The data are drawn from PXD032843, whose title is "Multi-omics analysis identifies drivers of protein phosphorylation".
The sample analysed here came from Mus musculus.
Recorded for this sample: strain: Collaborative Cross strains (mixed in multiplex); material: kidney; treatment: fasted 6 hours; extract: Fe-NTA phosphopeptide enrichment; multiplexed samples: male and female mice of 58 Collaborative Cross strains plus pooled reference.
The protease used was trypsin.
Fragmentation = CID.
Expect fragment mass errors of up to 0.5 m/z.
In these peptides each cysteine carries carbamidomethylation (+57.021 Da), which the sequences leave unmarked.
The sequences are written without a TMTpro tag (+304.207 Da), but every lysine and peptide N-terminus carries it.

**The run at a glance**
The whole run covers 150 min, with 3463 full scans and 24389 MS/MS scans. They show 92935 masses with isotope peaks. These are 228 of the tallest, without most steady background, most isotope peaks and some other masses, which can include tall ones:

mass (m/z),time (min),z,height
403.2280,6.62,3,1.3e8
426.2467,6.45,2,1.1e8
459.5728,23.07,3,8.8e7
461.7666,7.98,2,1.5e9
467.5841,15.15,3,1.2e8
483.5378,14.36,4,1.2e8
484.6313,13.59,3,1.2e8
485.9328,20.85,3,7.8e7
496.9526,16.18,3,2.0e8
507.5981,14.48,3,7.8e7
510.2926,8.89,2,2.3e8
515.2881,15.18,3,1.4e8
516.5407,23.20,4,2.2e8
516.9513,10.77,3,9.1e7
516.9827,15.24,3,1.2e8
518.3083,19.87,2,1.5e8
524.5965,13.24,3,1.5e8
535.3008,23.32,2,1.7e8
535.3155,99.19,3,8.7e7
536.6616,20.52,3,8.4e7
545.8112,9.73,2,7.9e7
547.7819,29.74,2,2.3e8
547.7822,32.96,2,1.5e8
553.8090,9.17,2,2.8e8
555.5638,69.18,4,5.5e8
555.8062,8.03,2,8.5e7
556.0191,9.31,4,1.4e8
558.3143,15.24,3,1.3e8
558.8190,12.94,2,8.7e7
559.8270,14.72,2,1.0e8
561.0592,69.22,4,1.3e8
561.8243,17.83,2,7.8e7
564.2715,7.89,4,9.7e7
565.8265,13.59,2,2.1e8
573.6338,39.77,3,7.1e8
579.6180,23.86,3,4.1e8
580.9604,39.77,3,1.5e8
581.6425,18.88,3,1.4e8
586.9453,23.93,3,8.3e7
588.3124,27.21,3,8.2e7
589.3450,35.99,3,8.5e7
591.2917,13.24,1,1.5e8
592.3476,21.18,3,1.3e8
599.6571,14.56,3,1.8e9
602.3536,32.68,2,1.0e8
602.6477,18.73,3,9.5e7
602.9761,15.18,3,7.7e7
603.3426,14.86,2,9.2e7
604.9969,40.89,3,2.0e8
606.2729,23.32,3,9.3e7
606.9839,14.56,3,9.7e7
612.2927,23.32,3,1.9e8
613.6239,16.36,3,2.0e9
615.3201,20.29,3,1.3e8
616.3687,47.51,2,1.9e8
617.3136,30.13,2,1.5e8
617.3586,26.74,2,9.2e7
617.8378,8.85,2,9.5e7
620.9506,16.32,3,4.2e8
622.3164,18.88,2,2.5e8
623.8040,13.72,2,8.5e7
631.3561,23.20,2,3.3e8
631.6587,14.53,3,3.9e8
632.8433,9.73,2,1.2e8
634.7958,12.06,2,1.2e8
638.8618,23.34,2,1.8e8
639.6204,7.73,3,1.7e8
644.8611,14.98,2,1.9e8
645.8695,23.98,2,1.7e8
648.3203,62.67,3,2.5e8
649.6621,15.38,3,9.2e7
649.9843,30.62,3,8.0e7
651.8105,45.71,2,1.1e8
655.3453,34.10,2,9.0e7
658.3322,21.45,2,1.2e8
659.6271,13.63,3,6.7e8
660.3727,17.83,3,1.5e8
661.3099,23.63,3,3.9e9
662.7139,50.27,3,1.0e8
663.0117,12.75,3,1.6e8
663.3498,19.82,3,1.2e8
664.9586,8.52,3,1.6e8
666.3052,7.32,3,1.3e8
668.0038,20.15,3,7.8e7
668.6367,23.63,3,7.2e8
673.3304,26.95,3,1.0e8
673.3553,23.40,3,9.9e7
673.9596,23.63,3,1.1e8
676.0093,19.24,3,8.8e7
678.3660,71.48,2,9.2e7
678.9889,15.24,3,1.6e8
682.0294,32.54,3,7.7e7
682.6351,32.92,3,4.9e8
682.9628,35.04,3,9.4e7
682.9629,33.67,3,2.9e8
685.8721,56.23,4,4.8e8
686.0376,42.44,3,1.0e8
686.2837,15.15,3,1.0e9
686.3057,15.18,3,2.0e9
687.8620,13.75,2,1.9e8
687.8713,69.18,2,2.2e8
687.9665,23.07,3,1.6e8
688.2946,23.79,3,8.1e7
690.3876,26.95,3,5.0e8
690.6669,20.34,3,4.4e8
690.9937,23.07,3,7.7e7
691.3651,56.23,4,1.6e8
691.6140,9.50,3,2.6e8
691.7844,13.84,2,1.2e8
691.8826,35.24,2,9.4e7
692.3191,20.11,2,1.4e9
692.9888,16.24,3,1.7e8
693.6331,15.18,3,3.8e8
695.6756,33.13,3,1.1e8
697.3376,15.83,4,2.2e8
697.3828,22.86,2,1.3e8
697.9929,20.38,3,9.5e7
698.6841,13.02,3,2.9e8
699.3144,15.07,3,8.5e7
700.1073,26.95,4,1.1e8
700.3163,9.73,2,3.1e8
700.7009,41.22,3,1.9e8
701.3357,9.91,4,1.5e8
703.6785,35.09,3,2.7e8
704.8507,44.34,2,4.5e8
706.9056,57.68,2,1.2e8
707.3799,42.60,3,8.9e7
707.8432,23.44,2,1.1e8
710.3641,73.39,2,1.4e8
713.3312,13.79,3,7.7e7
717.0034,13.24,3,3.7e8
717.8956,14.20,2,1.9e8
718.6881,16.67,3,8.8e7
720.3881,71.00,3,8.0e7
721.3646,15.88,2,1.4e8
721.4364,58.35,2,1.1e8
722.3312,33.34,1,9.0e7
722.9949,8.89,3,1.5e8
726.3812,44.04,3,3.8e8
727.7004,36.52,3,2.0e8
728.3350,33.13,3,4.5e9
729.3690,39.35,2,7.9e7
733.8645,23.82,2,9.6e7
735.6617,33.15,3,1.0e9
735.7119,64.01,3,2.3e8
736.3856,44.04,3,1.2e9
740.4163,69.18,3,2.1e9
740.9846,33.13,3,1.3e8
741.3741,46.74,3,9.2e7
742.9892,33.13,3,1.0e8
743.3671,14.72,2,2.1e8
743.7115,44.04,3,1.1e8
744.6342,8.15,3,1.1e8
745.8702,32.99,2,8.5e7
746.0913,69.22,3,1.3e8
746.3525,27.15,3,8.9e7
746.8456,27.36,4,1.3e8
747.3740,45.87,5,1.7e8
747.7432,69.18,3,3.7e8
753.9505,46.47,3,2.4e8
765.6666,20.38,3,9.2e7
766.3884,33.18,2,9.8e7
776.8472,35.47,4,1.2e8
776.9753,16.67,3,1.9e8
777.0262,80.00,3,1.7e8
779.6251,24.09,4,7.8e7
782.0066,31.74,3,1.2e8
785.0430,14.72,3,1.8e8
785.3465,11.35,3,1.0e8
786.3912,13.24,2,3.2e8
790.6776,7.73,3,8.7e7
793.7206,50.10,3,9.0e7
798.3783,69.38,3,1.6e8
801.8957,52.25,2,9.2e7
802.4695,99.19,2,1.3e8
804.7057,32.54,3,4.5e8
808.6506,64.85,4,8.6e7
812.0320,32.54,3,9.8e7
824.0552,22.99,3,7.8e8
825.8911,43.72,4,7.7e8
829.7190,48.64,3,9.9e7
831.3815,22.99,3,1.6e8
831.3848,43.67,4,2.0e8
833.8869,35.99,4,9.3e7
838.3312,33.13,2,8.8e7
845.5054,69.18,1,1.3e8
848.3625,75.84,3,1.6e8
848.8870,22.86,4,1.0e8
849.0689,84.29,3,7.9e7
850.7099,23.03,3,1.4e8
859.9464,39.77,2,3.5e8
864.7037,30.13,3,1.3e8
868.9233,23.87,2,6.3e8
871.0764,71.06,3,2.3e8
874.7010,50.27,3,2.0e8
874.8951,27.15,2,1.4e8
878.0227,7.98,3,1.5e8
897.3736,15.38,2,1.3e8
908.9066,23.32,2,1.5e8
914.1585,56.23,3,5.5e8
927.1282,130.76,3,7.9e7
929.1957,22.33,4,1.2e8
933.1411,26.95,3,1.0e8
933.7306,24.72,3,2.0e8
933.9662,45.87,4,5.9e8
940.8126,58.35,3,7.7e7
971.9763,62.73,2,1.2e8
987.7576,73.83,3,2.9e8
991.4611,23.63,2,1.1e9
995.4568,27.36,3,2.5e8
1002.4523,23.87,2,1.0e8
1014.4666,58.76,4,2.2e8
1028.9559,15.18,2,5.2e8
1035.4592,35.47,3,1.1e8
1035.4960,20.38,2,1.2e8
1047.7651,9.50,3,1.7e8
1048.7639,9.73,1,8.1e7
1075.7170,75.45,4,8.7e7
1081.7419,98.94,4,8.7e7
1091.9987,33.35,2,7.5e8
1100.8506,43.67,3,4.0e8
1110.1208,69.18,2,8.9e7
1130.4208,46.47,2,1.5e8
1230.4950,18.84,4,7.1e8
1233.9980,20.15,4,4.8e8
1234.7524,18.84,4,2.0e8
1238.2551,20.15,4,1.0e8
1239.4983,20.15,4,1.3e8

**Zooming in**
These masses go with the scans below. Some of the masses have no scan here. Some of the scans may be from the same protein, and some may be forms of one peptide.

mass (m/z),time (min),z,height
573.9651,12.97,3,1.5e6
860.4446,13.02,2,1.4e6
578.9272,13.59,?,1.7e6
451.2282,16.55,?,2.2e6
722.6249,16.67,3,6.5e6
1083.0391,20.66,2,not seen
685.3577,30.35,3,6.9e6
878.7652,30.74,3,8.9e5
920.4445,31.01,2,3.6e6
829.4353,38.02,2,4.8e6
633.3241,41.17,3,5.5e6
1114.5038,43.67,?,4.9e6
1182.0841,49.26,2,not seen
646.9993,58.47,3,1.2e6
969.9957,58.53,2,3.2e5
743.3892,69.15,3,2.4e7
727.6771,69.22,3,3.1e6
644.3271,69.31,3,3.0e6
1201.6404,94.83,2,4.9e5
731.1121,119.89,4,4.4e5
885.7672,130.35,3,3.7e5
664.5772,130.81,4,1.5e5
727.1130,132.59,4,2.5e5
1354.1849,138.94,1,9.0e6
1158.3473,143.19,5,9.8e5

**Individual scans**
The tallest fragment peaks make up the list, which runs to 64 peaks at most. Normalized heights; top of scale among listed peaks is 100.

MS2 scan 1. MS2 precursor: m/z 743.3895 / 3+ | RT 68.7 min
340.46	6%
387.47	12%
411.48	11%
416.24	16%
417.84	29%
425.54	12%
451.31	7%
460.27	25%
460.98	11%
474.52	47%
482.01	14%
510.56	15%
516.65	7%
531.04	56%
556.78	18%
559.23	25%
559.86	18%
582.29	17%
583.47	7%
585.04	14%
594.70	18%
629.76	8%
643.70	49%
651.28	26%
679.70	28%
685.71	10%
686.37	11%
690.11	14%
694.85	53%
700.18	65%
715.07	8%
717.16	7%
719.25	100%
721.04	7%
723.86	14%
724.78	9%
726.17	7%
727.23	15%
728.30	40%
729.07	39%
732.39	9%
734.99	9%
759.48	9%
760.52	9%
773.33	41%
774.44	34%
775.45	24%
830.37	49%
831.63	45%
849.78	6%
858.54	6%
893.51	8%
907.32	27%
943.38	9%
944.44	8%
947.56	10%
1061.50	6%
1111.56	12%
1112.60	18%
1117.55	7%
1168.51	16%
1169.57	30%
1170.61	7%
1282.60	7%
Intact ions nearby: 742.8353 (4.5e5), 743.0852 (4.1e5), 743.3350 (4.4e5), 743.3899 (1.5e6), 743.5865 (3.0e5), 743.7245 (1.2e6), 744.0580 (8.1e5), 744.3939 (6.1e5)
Annotated peaks: 387.47 = y7(2+), 416.24 = y4, 417.84 = b5(2+), 425.54 = b6-98(2+), 474.52 = b6(2+), 482.01 = b7-98(2+), 510.56 = b8-98(2+), 531.04 = b7(2+), 556.78 = y11(2+), 559.23 = b8(2+) or b9-98(2+), 582.29 = b3-98, 583.47 = b3-98 iso1, 585.04 = y12(2+), 594.70 = b10-98(2+), 643.70 = b10(2+), 651.28 = b11-98(2+), 679.70 = b12-98(2+), 700.18 = b11(2+), 728.30 = b12(2+) or b13-98(2+), 773.33 = y7, 830.37 = y8, 907.32 = b15(2+), 943.38 = y9, 947.56 = b6, 1111.56 = y11, 1117.55 = b8, 1168.51 = y12
Rank 1: AHS[Phospho]PGLLGPALGPPYPSGR
Confidence in the match: very strong

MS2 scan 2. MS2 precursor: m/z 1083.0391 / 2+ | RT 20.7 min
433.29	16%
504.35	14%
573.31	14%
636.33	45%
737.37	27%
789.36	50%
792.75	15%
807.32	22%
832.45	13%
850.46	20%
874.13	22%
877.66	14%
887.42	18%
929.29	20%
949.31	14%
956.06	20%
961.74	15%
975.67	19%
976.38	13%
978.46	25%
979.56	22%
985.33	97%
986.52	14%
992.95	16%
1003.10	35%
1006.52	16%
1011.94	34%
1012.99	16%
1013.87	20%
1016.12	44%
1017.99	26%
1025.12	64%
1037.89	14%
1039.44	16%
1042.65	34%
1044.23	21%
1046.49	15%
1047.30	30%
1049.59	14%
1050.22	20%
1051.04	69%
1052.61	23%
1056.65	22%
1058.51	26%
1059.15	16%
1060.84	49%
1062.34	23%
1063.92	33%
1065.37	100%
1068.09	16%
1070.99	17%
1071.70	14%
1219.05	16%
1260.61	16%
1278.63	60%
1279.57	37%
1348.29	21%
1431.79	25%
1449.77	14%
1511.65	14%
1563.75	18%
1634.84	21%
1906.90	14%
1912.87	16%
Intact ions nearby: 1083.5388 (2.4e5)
Annotated peaks: 433.29 = b1, 504.35 = b2, 573.31 = b3-98, 636.33 = y5, 737.37 = y6, 789.36 = b5-98, 832.45 = y7-18, 850.46 = y7, 887.42 = b5, 978.46 = y9, 1049.59 = y10, 1260.61 = y13-18, 1278.63 = y13, 1279.57 = y13 iso1, 1431.79 = b13-98, 1511.65 = b13-18, 1563.75 = y16-98, 1634.84 = y17-98
Rank 1: QAS[Phospho]TDAGTAGALTPQHVR
Confidence in the match: strong
Lower-ranked matches: QAST[Phospho]DAGTAGALTPQHVR - very weak
Positional isomers that this scan does not fully resolve.

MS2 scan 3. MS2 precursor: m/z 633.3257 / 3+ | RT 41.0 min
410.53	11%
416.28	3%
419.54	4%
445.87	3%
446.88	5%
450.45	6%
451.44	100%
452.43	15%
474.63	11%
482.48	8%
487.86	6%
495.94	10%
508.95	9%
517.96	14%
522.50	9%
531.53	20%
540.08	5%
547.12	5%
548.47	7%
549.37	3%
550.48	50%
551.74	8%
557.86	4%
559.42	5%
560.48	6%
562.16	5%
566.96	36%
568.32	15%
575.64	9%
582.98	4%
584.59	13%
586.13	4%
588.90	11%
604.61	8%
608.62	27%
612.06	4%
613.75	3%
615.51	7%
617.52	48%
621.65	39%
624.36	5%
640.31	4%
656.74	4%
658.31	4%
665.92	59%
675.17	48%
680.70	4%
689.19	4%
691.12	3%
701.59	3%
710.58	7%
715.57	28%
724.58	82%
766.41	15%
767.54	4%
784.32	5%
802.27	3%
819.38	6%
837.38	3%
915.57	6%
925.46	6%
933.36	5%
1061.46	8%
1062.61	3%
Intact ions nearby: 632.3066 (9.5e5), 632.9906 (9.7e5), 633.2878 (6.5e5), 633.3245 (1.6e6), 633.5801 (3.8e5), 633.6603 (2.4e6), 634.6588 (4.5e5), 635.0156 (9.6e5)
Annotated peaks: 451.44 = y1, 452.43 = y1 iso1, 482.48 = b8-98(2+), 495.94 = b7(2+), 517.96 = b9-98(2+), 522.50 = b8-18(2+), 531.53 = b8(2+), 550.48 = y2, 559.42 = b2, 560.48 = b3-98, 566.96 = b9(2+), 568.32 = b10-98(2+), 608.62 = b10-18(2+), 617.52 = b10(2+) or b4-98, 658.31 = b3, 665.92 = b11-18(2+), 675.17 = b11(2+), 715.57 = b4 or b12-18(2+), 724.58 = b12(2+), 766.41 = y4, 767.54 = y4 iso1, 933.36 = b6, 1061.46 = b8, 1062.61 = b8 iso1
Rank 1: S[Phospho]SVGSMGAATDVK
Confidence in the match: weak
Lower-ranked matches: SS[Phospho]VGSMGAATDVK - weak
Positional isomers that this scan does not fully resolve.

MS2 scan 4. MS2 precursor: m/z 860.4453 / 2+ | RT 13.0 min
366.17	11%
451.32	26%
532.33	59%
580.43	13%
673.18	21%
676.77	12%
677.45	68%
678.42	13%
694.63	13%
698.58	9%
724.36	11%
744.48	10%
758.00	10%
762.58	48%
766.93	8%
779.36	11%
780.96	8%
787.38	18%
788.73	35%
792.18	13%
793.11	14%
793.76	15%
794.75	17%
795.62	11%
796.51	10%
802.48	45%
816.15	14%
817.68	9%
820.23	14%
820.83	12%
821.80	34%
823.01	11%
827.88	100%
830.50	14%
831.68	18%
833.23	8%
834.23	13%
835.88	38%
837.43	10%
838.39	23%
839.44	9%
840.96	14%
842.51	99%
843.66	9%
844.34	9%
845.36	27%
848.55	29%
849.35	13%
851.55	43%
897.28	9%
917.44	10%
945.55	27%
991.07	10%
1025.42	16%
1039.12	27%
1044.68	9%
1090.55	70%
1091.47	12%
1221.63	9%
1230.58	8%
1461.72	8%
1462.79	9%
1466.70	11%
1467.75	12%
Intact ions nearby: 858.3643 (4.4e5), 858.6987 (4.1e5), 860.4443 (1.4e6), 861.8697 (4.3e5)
Annotated peaks: 451.32 = y1, 532.33 = b3-98, 580.43 = y2, 677.45 = y3, 678.42 = y3 iso1, 787.38 = y4-18, 851.55 = precursor-18(2+), 897.28 = b6-18, 945.55 = b7-98, 1025.42 = b7-18, 1090.55 = y7, 1091.47 = y7 iso1, 1230.58 = y9-98
Rank 1: SAS[Phospho]PSTQPEK
Confidence in the match: strong
Lower-ranked matches: S[Phospho]ASPSTQPEK - very weak
Positional isomers that this scan does not fully resolve.

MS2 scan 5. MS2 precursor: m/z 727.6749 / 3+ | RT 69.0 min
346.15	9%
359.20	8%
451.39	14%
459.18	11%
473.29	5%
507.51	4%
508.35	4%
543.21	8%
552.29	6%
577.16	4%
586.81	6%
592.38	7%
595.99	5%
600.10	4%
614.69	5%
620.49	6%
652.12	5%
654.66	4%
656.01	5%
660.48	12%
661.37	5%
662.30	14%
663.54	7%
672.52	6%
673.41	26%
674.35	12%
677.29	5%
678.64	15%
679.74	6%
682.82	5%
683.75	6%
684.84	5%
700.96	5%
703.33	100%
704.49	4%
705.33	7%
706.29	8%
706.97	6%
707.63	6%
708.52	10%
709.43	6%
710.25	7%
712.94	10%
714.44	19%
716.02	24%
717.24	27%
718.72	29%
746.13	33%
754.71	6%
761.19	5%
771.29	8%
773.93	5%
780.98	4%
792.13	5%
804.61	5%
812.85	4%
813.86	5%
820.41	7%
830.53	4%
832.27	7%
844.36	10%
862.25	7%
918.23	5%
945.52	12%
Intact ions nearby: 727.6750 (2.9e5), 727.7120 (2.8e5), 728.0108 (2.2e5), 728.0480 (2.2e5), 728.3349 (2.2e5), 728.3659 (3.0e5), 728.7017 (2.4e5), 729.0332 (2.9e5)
Annotated peaks: 346.15 = y3, 459.18 = y4, 660.48 = b10-18(2+), 673.41 = y6, 674.35 = y6 iso1, 717.24 = b11-18(2+), 746.13 = b12-18(2+), 761.19 = b4, 832.27 = b5, 844.36 = y8, 945.52 = b6
Rank 1: SS[Phospho]SDALSASFNGDVLGNR
Confidence in the match: weak
Lower-ranked matches: SSS[Phospho]DALSASFNGDVLGNR - very weak; S[Phospho]SSDALSASFNGDVLGNR - very weak
Positional isomers that this scan does not fully resolve.

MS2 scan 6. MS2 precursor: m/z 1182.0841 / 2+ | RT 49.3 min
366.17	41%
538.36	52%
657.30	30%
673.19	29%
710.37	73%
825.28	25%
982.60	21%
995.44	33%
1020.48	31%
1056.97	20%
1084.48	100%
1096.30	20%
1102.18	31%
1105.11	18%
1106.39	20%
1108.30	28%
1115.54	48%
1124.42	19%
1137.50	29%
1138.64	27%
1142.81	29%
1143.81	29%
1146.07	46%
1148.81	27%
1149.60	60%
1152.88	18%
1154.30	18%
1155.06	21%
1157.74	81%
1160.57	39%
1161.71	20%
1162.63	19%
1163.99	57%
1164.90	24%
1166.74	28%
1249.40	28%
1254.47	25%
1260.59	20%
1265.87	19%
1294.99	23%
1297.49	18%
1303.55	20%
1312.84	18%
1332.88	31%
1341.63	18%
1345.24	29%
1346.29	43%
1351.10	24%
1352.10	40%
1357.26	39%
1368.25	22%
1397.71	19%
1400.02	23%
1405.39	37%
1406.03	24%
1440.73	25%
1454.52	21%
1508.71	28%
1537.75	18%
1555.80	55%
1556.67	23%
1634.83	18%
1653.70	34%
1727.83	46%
Annotated peaks: 538.36 = y2, 710.37 = y4, 825.28 = y5, 995.44 = y7, 1020.48 = b7-98, 1115.54 = y8-17, 1332.88 = y10, 1341.63 = b10-98, 1440.73 = b11-98, 1555.80 = b12-98, 1556.67 = b12-98 iso1, 1653.70 = b12, 1727.83 = b14-98
Rank 1: S[Phospho]EESLTSLHAVDGDSK
Confidence in the match: weak
Lower-ranked matches: SEES[Phospho]LTSLHAVDGDSK - very weak; SEESLT[Phospho]SLHAVDGDSK - very weak
Positional isomers that this scan does not fully resolve.

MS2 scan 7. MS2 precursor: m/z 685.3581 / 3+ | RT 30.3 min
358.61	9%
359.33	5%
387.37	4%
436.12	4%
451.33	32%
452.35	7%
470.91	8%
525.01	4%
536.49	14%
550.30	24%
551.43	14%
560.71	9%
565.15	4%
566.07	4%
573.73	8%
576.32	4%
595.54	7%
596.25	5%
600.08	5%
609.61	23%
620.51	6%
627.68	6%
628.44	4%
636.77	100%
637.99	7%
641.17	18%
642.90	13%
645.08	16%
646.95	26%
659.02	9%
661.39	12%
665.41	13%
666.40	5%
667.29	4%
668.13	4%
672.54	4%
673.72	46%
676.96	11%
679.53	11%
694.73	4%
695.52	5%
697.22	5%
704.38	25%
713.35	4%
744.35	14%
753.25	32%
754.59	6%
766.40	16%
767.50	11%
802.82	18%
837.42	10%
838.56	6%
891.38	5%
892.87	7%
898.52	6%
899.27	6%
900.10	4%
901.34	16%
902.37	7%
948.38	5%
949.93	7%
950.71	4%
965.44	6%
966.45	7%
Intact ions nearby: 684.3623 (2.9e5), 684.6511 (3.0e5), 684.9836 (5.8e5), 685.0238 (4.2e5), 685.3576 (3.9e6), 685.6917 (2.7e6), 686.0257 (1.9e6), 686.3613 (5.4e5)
Annotated peaks: 358.61 = b4-98(2+) or b3(2+), 387.37 = b5-98(2+), 451.33 = y1, 452.35 = y1 iso1, 550.30 = y2, 560.71 = b9-98(2+), 573.73 = b8(2+), 609.61 = b9(2+), 645.08 = b10(2+), 661.39 = y11-18(2+), 665.41 = y3, 666.40 = y3 iso1, 679.53 = precursor-18(3+), 753.25 = b12(2+) or b13-98(2+), 766.40 = y4, 802.82 = b13(2+), 837.42 = y5, 838.56 = y5 iso1, 965.44 = y7
Rank 1: RS[Phospho]SVGSMGAATDVK
Confidence in the match: weak
Lower-ranked matches: RSS[Phospho]VGSMGAATDVK - weak; RSSVGS[Phospho]MGAATDVK - very weak
Positional isomers that this scan does not fully resolve.

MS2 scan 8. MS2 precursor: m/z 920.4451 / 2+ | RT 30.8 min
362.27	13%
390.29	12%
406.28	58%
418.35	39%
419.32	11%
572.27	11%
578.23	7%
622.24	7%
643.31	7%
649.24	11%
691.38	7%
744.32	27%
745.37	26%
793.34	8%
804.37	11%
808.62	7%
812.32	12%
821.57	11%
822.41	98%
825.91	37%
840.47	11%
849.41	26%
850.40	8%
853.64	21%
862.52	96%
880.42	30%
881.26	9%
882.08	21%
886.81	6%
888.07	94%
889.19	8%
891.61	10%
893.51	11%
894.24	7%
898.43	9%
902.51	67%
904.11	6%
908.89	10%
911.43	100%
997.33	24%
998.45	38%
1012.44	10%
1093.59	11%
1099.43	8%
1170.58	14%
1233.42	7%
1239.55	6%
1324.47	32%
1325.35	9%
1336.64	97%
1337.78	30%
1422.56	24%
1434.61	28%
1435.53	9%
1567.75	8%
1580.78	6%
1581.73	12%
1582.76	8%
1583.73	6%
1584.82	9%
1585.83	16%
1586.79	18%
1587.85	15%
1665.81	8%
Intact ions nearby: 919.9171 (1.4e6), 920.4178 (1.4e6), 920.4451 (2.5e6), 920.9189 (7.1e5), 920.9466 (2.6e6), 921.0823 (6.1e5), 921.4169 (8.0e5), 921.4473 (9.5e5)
Annotated peaks: 406.28 = b1, 572.27 = b3-98, 578.23 = y5, 643.31 = b4-98, 649.24 = y6, 812.32 = y7, 911.43 = precursor-18(2+), 1012.44 = y9, 1093.59 = b8-98, 1099.43 = y10, 1170.58 = y11, 1239.55 = y12-98, 1336.64 = y13-98, 1434.61 = y13, 1435.53 = y13 iso1, 1567.75 = b13-98, 1665.81 = b13
Rank 1: TPS[Phospho]ASSLYASSTQR
Confidence in the match: strong

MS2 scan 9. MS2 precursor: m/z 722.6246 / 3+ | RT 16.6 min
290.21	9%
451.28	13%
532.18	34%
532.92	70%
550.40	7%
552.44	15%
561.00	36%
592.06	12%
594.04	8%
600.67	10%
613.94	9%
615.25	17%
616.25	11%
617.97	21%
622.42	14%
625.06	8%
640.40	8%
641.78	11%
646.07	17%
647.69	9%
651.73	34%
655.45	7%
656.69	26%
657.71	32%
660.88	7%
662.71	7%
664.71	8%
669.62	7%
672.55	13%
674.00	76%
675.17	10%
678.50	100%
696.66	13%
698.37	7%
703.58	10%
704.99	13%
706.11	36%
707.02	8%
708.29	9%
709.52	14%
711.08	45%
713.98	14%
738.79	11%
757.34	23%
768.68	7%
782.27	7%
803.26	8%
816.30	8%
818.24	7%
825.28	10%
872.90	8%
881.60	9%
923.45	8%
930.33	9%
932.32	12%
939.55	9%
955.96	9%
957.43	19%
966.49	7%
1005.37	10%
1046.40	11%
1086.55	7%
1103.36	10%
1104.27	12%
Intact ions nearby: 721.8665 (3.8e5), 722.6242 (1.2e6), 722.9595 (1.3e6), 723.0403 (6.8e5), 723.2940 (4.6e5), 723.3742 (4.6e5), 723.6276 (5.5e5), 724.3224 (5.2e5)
Annotated peaks: 290.21 = y2, 532.18 = y9(2+), 561.00 = y10(2+), 600.67 = b8(2+) or b9-98(2+), 615.25 = y5, 617.97 = y11(2+), 640.40 = b9-18(2+), 782.27 = y6, 803.26 = b4, 825.28 = b12(2+), 932.32 = b5, 966.49 = y8, 1005.37 = b7-98, 1046.40 = b6, 1103.36 = b7
Rank 1: SS[Phospho]DEENGPPSS[Phospho]PDLDR
Confidence in the match: moderate
Lower-ranked matches: S[Phospho]SDEENGPPSS[Phospho]PDLDR - very weak
Positional isomers that this scan does not fully resolve.

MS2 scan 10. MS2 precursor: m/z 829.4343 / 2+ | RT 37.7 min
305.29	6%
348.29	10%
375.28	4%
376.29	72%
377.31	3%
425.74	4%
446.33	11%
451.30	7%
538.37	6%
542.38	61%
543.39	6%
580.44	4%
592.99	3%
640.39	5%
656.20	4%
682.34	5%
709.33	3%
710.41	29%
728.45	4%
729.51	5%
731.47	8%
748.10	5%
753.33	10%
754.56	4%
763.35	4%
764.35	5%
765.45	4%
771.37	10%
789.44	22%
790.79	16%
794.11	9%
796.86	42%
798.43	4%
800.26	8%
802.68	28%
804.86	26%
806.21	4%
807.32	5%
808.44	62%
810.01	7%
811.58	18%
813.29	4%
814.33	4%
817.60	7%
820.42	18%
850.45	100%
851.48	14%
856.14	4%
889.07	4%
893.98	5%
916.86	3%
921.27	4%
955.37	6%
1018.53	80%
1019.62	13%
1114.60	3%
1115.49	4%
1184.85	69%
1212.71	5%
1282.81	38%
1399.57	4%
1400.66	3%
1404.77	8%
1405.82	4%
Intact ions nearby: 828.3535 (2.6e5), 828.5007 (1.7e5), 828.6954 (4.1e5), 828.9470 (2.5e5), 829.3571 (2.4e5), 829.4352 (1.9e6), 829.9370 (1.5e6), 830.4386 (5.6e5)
Annotated peaks: 348.29 = a1, 376.29 = b1, 425.74 = y8(2+), 446.33 = y4, 542.38 = b3-98, 543.39 = b3-98 iso1, 640.39 = b3, 709.33 = a4, 710.41 = b5-98, 753.33 = y7, 807.32 = b6-98, 808.44 = b5, 820.42 = precursor-18(2+), 850.45 = y8, 851.48 = y8 iso1, 1018.53 = y10, 1019.62 = y10 iso1, 1114.60 = b9-98, 1184.85 = y12-98, 1212.71 = b9, 1282.81 = y12
Rank 1: APS[Phospho]PAPPPLPSSR
Confidence in the match: very strong

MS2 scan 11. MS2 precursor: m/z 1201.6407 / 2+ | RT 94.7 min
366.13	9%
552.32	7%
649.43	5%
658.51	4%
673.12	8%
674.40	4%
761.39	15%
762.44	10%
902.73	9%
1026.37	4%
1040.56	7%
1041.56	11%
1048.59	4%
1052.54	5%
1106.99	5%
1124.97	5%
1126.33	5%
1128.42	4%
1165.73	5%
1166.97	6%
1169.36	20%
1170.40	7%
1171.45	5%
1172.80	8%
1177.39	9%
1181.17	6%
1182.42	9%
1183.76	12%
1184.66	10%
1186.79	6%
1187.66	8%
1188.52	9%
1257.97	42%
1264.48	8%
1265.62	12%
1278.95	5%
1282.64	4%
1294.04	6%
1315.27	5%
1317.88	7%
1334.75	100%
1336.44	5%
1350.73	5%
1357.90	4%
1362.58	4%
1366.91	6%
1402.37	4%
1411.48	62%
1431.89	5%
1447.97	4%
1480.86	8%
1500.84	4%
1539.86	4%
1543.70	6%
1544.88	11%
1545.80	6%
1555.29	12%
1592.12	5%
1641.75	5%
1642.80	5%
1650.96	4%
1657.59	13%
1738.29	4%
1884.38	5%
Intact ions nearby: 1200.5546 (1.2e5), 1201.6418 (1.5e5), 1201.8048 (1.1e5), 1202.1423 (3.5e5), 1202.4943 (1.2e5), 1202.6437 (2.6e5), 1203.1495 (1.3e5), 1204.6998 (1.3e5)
Annotated peaks: 552.32 = y2, 649.43 = y3-18, 761.39 = b4, 1040.56 = b7-98, 1264.48 = y10, 1543.70 = y13-98, 1544.88 = y12, 1545.80 = y12 iso1, 1641.75 = y13, 1642.80 = y13 iso1
Rank 1: LETLPLS[Phospho]PGSGADLDTK
Confidence in the match: weak
Lower-ranked matches: TPRTPRGGGTASGQGS[Phospho]VK - very weak; LETLPLSPGSGADLDT[Phospho]K - very weak; LETLPLSPGS[Phospho]GADLDTK - very weak

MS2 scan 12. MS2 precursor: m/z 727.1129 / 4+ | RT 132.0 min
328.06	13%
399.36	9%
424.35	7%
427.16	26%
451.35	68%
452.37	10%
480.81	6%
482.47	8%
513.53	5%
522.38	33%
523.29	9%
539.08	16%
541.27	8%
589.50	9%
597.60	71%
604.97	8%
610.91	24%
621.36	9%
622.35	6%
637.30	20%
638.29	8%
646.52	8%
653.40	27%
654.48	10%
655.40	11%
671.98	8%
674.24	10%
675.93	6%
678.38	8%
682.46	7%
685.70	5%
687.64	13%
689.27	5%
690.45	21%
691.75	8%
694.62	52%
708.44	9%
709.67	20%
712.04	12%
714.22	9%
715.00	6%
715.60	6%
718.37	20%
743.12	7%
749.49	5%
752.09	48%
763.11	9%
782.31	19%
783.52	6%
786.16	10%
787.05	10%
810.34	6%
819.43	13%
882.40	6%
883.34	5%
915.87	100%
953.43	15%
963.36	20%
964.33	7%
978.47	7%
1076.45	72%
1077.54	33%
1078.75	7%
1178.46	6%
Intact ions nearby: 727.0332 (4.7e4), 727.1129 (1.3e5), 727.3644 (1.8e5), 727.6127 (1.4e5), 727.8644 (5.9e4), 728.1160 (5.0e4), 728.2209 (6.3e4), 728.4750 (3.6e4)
Annotated peaks: 451.35 = y1, 452.37 = y1 iso1, 513.53 = y6(2+), 522.38 = y2, 523.29 = y2 iso1, 597.60 = y8(2+), 653.40 = y3, 654.48 = y3 iso1, 752.09 = y11(2+) or b10(2+), 782.31 = y4, 915.87 = y14(2+), 963.36 = b5, 964.33 = b5 iso1, 978.47 = b6-98, 1076.45 = b6, 1077.54 = b6 iso1
Rank 1: QS[Phospho]SFEIPDDVPLPAGWEMAK
Confidence in the match: weak
Lower-ranked matches: QSS[Phospho]FEIPDDVPLPAGWEMAK - weak
Positional isomers that this scan does not fully resolve.

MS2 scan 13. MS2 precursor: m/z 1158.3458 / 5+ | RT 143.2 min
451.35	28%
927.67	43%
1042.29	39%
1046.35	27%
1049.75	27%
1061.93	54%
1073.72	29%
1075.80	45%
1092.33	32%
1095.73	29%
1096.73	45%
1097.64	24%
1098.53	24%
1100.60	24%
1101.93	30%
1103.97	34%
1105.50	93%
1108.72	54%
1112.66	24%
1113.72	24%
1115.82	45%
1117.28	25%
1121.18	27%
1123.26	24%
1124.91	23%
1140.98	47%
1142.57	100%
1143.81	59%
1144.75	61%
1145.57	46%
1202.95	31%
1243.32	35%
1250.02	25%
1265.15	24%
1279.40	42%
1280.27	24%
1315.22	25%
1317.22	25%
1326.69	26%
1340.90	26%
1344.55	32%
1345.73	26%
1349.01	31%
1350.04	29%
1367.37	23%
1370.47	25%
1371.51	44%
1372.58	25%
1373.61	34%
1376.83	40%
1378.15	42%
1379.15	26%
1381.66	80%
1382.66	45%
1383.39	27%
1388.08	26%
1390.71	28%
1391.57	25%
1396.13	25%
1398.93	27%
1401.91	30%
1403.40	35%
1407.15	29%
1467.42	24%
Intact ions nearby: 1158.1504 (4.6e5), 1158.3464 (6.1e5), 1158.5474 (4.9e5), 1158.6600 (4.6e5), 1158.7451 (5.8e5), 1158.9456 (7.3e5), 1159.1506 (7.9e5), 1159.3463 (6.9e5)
Annotated peaks: nothing assigned
Rank 1: no reliable match

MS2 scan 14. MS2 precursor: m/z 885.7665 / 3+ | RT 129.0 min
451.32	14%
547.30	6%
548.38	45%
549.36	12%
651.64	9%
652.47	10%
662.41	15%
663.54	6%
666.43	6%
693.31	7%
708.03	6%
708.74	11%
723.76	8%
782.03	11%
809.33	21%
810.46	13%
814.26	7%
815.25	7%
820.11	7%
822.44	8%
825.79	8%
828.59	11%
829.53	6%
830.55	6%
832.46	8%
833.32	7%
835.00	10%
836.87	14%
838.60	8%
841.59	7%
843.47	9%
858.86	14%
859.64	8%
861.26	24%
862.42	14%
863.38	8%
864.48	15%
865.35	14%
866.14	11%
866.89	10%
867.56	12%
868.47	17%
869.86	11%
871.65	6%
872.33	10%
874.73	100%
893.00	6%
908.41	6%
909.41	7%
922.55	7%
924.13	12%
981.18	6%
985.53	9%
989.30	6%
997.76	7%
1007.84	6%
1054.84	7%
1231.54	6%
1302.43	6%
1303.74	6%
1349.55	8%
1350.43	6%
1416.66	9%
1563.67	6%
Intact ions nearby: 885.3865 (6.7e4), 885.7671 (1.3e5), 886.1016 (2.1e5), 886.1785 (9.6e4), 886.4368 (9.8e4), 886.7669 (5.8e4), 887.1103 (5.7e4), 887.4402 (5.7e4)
Annotated peaks: 451.32 = y1, 548.38 = y2, 549.36 = y2 iso1, 651.64 = b9(2+), 662.41 = y3, 663.54 = y3 iso1, 693.31 = b4, 708.74 = b10(2+), 782.03 = b11(2+), 809.33 = y4, 810.46 = y4 iso1, 874.73 = b13(2+), 908.41 = y5, 924.13 = b14(2+), 989.30 = b6, 1231.54 = b8, 1302.43 = b9
Rank 1: GDSET[Phospho]DLEALFNAVM[Oxidation]NPK
Confidence in the match: moderate
Lower-ranked matches: GDS[Phospho]ETDLEALFNAVM[Oxidation]NPK - very weak
Positional isomers that this scan does not fully resolve.

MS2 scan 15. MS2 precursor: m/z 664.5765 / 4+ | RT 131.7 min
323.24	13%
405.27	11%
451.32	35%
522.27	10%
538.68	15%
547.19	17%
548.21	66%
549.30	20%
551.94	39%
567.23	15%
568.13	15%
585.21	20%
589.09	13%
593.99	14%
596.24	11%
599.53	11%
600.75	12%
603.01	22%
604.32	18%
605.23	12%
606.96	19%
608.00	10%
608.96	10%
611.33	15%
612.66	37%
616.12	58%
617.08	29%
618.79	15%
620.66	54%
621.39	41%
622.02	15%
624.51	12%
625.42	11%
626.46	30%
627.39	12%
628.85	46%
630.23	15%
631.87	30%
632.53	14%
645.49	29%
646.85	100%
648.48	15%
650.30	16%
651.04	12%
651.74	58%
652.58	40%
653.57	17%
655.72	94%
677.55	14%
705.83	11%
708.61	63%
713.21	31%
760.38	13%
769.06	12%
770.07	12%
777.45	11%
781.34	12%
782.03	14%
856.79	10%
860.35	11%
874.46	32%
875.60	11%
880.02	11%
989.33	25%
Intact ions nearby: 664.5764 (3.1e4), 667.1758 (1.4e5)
Annotated peaks: 451.32 = y1, 548.21 = y2, 549.30 = y2 iso1, 603.01 = b9-98(2+), 616.12 = a3, 651.74 = b9(2+), 677.55 = y9(2+), 708.61 = b10(2+), 713.21 = y10(2+), 777.45 = y11(2+), 782.03 = b11(2+), 874.46 = b13(2+) or b5, 989.33 = b6
Rank 1: GDS[Phospho]ETDLEALFNAVM[Oxidation]NPK
Confidence in the match: moderate
Lower-ranked matches: GDSET[Phospho]DLEALFNAVM[Oxidation]NPK - very weak
Positional isomers that this scan does not fully resolve.

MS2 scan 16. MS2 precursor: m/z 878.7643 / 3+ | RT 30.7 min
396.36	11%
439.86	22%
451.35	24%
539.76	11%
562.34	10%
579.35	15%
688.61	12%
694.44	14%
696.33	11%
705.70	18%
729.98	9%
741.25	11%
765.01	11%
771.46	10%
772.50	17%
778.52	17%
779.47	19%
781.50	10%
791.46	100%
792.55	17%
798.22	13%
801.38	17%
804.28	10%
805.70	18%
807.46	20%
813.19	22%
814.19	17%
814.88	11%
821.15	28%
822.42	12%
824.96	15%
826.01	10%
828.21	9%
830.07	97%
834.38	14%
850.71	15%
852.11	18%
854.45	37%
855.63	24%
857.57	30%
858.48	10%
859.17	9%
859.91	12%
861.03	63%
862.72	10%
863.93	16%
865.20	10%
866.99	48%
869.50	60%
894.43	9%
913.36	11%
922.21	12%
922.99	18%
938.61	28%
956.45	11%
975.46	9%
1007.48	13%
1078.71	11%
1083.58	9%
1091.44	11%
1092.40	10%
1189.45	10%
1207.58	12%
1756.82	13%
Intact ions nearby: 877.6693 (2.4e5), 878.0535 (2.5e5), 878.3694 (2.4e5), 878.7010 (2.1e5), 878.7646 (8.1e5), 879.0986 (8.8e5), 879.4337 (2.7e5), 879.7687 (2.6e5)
Annotated peaks: 396.36 = y4(2+), 439.86 = y5(2+), 451.35 = y1, 562.34 = y2-17, 579.35 = y2, 694.44 = y3, 729.98 = b12-98(2+), 741.25 = b4 or y11(2+), 771.46 = b5-98, 791.46 = y4, 792.55 = y4 iso1, 814.88 = b13(2+), 830.07 = b14-98(2+), 869.50 = b5, 938.61 = y15-18(2+) or b6-18, 956.45 = b6, 1007.48 = y6, 1078.71 = y7, 1083.58 = b18-18(2+), 1207.58 = y8, 1756.82 = b14
Rank 1: S[Phospho]PTAQSPTSSVEAESPDQK
Confidence in the match: moderate
Lower-ranked matches: SPT[Phospho]AQSPTSSVEAESPDQK - very weak; SPTAQS[Phospho]PTSSVEAESPDQK - very weak
Positional isomers that this scan does not fully resolve.

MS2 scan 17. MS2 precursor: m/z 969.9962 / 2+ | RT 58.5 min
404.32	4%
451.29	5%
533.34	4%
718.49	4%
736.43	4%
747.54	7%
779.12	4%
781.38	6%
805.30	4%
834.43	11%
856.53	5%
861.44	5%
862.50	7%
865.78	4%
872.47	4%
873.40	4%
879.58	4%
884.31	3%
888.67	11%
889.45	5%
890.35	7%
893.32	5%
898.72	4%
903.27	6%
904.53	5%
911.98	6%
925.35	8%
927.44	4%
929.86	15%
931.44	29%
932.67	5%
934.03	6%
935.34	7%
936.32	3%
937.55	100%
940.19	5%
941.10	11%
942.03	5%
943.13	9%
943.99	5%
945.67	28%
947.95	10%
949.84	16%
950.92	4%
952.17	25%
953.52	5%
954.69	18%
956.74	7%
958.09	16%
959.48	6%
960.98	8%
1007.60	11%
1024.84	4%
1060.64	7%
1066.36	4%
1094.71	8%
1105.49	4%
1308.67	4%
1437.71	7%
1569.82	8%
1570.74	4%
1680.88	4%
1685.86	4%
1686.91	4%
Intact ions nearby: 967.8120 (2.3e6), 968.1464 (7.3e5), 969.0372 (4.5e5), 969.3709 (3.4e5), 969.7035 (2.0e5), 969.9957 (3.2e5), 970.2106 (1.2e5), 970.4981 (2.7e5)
Annotated peaks: 404.32 = b1, 533.34 = b2, 747.54 = b4, 781.38 = y8-98, 805.30 = y7-17, 834.43 = b5, 861.44 = y8-18, 862.50 = y8-17, 879.58 = y8, 931.44 = b6, 960.98 = precursor-18(2+), 1007.60 = y10-98, 1060.64 = b7, 1094.71 = y11-98, 1105.49 = y10, 1308.67 = y13-98, 1437.71 = y14-98, 1569.82 = b13-98, 1570.74 = b13-98 iso1
Rank 1: VETLSPEGALQAS[Phospho]PR
Confidence in the match: very strong

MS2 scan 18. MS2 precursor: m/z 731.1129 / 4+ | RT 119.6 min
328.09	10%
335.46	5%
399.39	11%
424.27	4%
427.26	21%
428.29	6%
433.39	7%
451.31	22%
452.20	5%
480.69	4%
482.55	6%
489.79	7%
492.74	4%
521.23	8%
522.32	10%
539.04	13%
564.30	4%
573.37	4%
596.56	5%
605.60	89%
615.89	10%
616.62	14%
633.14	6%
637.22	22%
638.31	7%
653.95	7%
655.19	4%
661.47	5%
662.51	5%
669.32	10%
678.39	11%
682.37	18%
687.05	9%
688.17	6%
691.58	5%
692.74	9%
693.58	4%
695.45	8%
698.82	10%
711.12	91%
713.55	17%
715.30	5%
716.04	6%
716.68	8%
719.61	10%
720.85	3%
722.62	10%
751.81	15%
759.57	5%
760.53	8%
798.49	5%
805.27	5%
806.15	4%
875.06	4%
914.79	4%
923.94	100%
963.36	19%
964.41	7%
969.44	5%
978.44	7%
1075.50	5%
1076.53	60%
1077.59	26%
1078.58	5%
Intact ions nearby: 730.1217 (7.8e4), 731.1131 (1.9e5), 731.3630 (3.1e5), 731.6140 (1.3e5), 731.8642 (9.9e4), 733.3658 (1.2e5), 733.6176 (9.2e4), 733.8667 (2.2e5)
Annotated peaks: 451.31 = y1, 452.20 = y1 iso1, 492.74 = y5(2+), 521.23 = y6(2+), 522.32 = y2, 605.60 = y8(2+), 669.32 = y3, 751.81 = b10(2+) or b11-98(2+), 798.49 = y4, 875.06 = y13(2+), 923.94 = y14(2+), 963.36 = b5, 964.41 = b5 iso1, 969.44 = b15(2+), 978.44 = b6-98, 1075.50 = b7-98, 1076.53 = b6, 1077.59 = b6 iso1
Rank 1: QSS[Phospho]FEIPDDVPLPAGWEM[Oxidation]AK
Confidence in the match: weak
Lower-ranked matches: QS[Phospho]SFEIPDDVPLPAGWEM[Oxidation]AK - weak
Positional isomers that this scan does not fully resolve.

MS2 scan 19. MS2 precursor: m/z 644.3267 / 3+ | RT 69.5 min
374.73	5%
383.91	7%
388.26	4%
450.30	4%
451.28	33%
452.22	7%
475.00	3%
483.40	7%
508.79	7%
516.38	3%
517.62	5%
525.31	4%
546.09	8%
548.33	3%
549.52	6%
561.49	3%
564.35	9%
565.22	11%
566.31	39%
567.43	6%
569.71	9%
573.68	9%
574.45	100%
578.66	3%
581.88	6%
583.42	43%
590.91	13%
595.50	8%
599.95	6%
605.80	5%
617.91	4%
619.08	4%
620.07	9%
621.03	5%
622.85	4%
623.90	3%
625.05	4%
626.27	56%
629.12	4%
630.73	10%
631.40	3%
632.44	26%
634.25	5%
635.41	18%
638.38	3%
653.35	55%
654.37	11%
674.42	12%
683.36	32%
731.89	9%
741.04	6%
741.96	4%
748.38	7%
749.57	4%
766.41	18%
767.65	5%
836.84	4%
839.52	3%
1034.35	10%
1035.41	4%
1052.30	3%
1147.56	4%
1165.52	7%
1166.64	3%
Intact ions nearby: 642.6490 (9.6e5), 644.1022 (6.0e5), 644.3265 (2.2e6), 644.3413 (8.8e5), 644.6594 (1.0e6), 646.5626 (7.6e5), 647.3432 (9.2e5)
Annotated peaks: 451.28 = y1, 452.22 = y1 iso1, 548.33 = y2-18, 566.31 = y2, 574.45 = b8-18(2+), 583.42 = b8(2+), 590.91 = b9-98(2+), 626.27 = b3, 630.73 = b9-18(2+), 634.25 = b10-98(2+), 635.41 = y3-18, 653.35 = y3, 654.37 = y3 iso1, 674.42 = b10-18(2+), 683.36 = b10(2+), 731.89 = b11-18(2+), 748.38 = y4-18, 749.57 = y4-18 iso1, 766.41 = y4, 1034.35 = b7-18, 1035.41 = b7-18 iso1, 1052.30 = b7, 1165.52 = b8, 1166.64 = b8 iso1
Rank 1: SSFDGS[Phospho]SLLSDK
Confidence in the match: moderate
Lower-ranked matches: SSFDGSS[Phospho]LLSDK - very weak; SS[Phospho]FDGSSLLSDK - very weak
Positional isomers that this scan does not fully resolve.

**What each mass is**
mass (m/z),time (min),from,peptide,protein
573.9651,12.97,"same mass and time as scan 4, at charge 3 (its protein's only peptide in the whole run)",SAS[Phospho]PSTQPEK (site uncertain),Mllt6 (rests on one peptide)
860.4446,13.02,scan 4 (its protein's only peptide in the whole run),SAS[Phospho]PSTQPEK (site uncertain),Mllt6 (rests on one peptide)
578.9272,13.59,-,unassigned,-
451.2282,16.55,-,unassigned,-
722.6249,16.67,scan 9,SS[Phospho]DEENGPPSS[Phospho]PDLDR (site uncertain),Akt1s1
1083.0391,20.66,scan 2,QAS[Phospho]TDAGTAGALTPQHVR (site uncertain),Yap1
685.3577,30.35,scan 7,RS[Phospho]SVGSMGAATDVK (site uncertain),Baiap2l2
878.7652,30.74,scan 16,S[Phospho]PTAQSPTSSVEAESPDQK (site uncertain),Gramd2b
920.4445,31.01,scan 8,TPS[Phospho]ASSLYASSTQR,Baiap2l2
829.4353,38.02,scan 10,APS[Phospho]PAPPPLPSSR,Baiap2l2
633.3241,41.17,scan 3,S[Phospho]SVGSMGAATDVK (site uncertain),Baiap2l2
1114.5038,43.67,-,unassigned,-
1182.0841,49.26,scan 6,S[Phospho]EESLTSLHAVDGDSK (site uncertain),Arhgap32
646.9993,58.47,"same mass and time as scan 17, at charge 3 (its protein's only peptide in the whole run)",VETLSPEGALQAS[Phospho]PR,Foxc2 (rests on one peptide)
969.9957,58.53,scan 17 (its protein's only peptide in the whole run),VETLSPEGALQAS[Phospho]PR,Foxc2 (rests on one peptide)
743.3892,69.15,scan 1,AHS[Phospho]PGLLGPALGPPYPSGR,Baiap2l2
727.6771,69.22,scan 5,SS[Phospho]SDALSASFNGDVLGNR (site uncertain),Arhgap32
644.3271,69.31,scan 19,SSFDGS[Phospho]SLLSDK (site uncertain),Gramd2b
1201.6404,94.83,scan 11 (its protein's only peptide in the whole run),LETLPLS[Phospho]PGSGADLDTK (only a guess),"Hnf1b, if the peptide is right (rests on one peptide)"
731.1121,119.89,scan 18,QSS[Phospho]FEIPDDVPLPAGWEM[Oxidation]AK (site uncertain),Yap1
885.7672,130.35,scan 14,GDSET[Phospho]DLEALFNAVM[Oxidation]NPK (site uncertain),Yap1
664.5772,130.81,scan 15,GDS[Phospho]ETDLEALFNAVM[Oxidation]NPK (site uncertain),Yap1
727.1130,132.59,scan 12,QS[Phospho]SFEIPDDVPLPAGWEMAK (site uncertain),Yap1
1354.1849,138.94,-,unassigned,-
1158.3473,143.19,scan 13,unassigned,-

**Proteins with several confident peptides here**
- Scans 1, 3, 7, 8 and 10: 5 peptides of BAR/IMD domain-containing adapter protein 2-like 2 (Baiap2l2, Q80Y61). These scans cover residues 229-247, 298-311 and 457-483 of its 522 residues.
- Scans 2, 12, 14, 15 and 18: 3 peptides of Transcriptional coactivator YAP1 (Yap1, P46938). These scans cover residues 44-61, 92-109 and 147-166 of its 488 residues.
- Scans 5 and 6: 2 peptides of Rho GTPase-activating protein 32 (Arhgap32, Q811P8). These scans cover residues 706-721 and 730-747 of its 2089 residues.
- Scans 16 and 19: 2 peptides of GRAM domain-containing protein 2B (Gramd2b, Q6PEM6). These scans cover residues 57-75 and 84-95 of its 445 residues.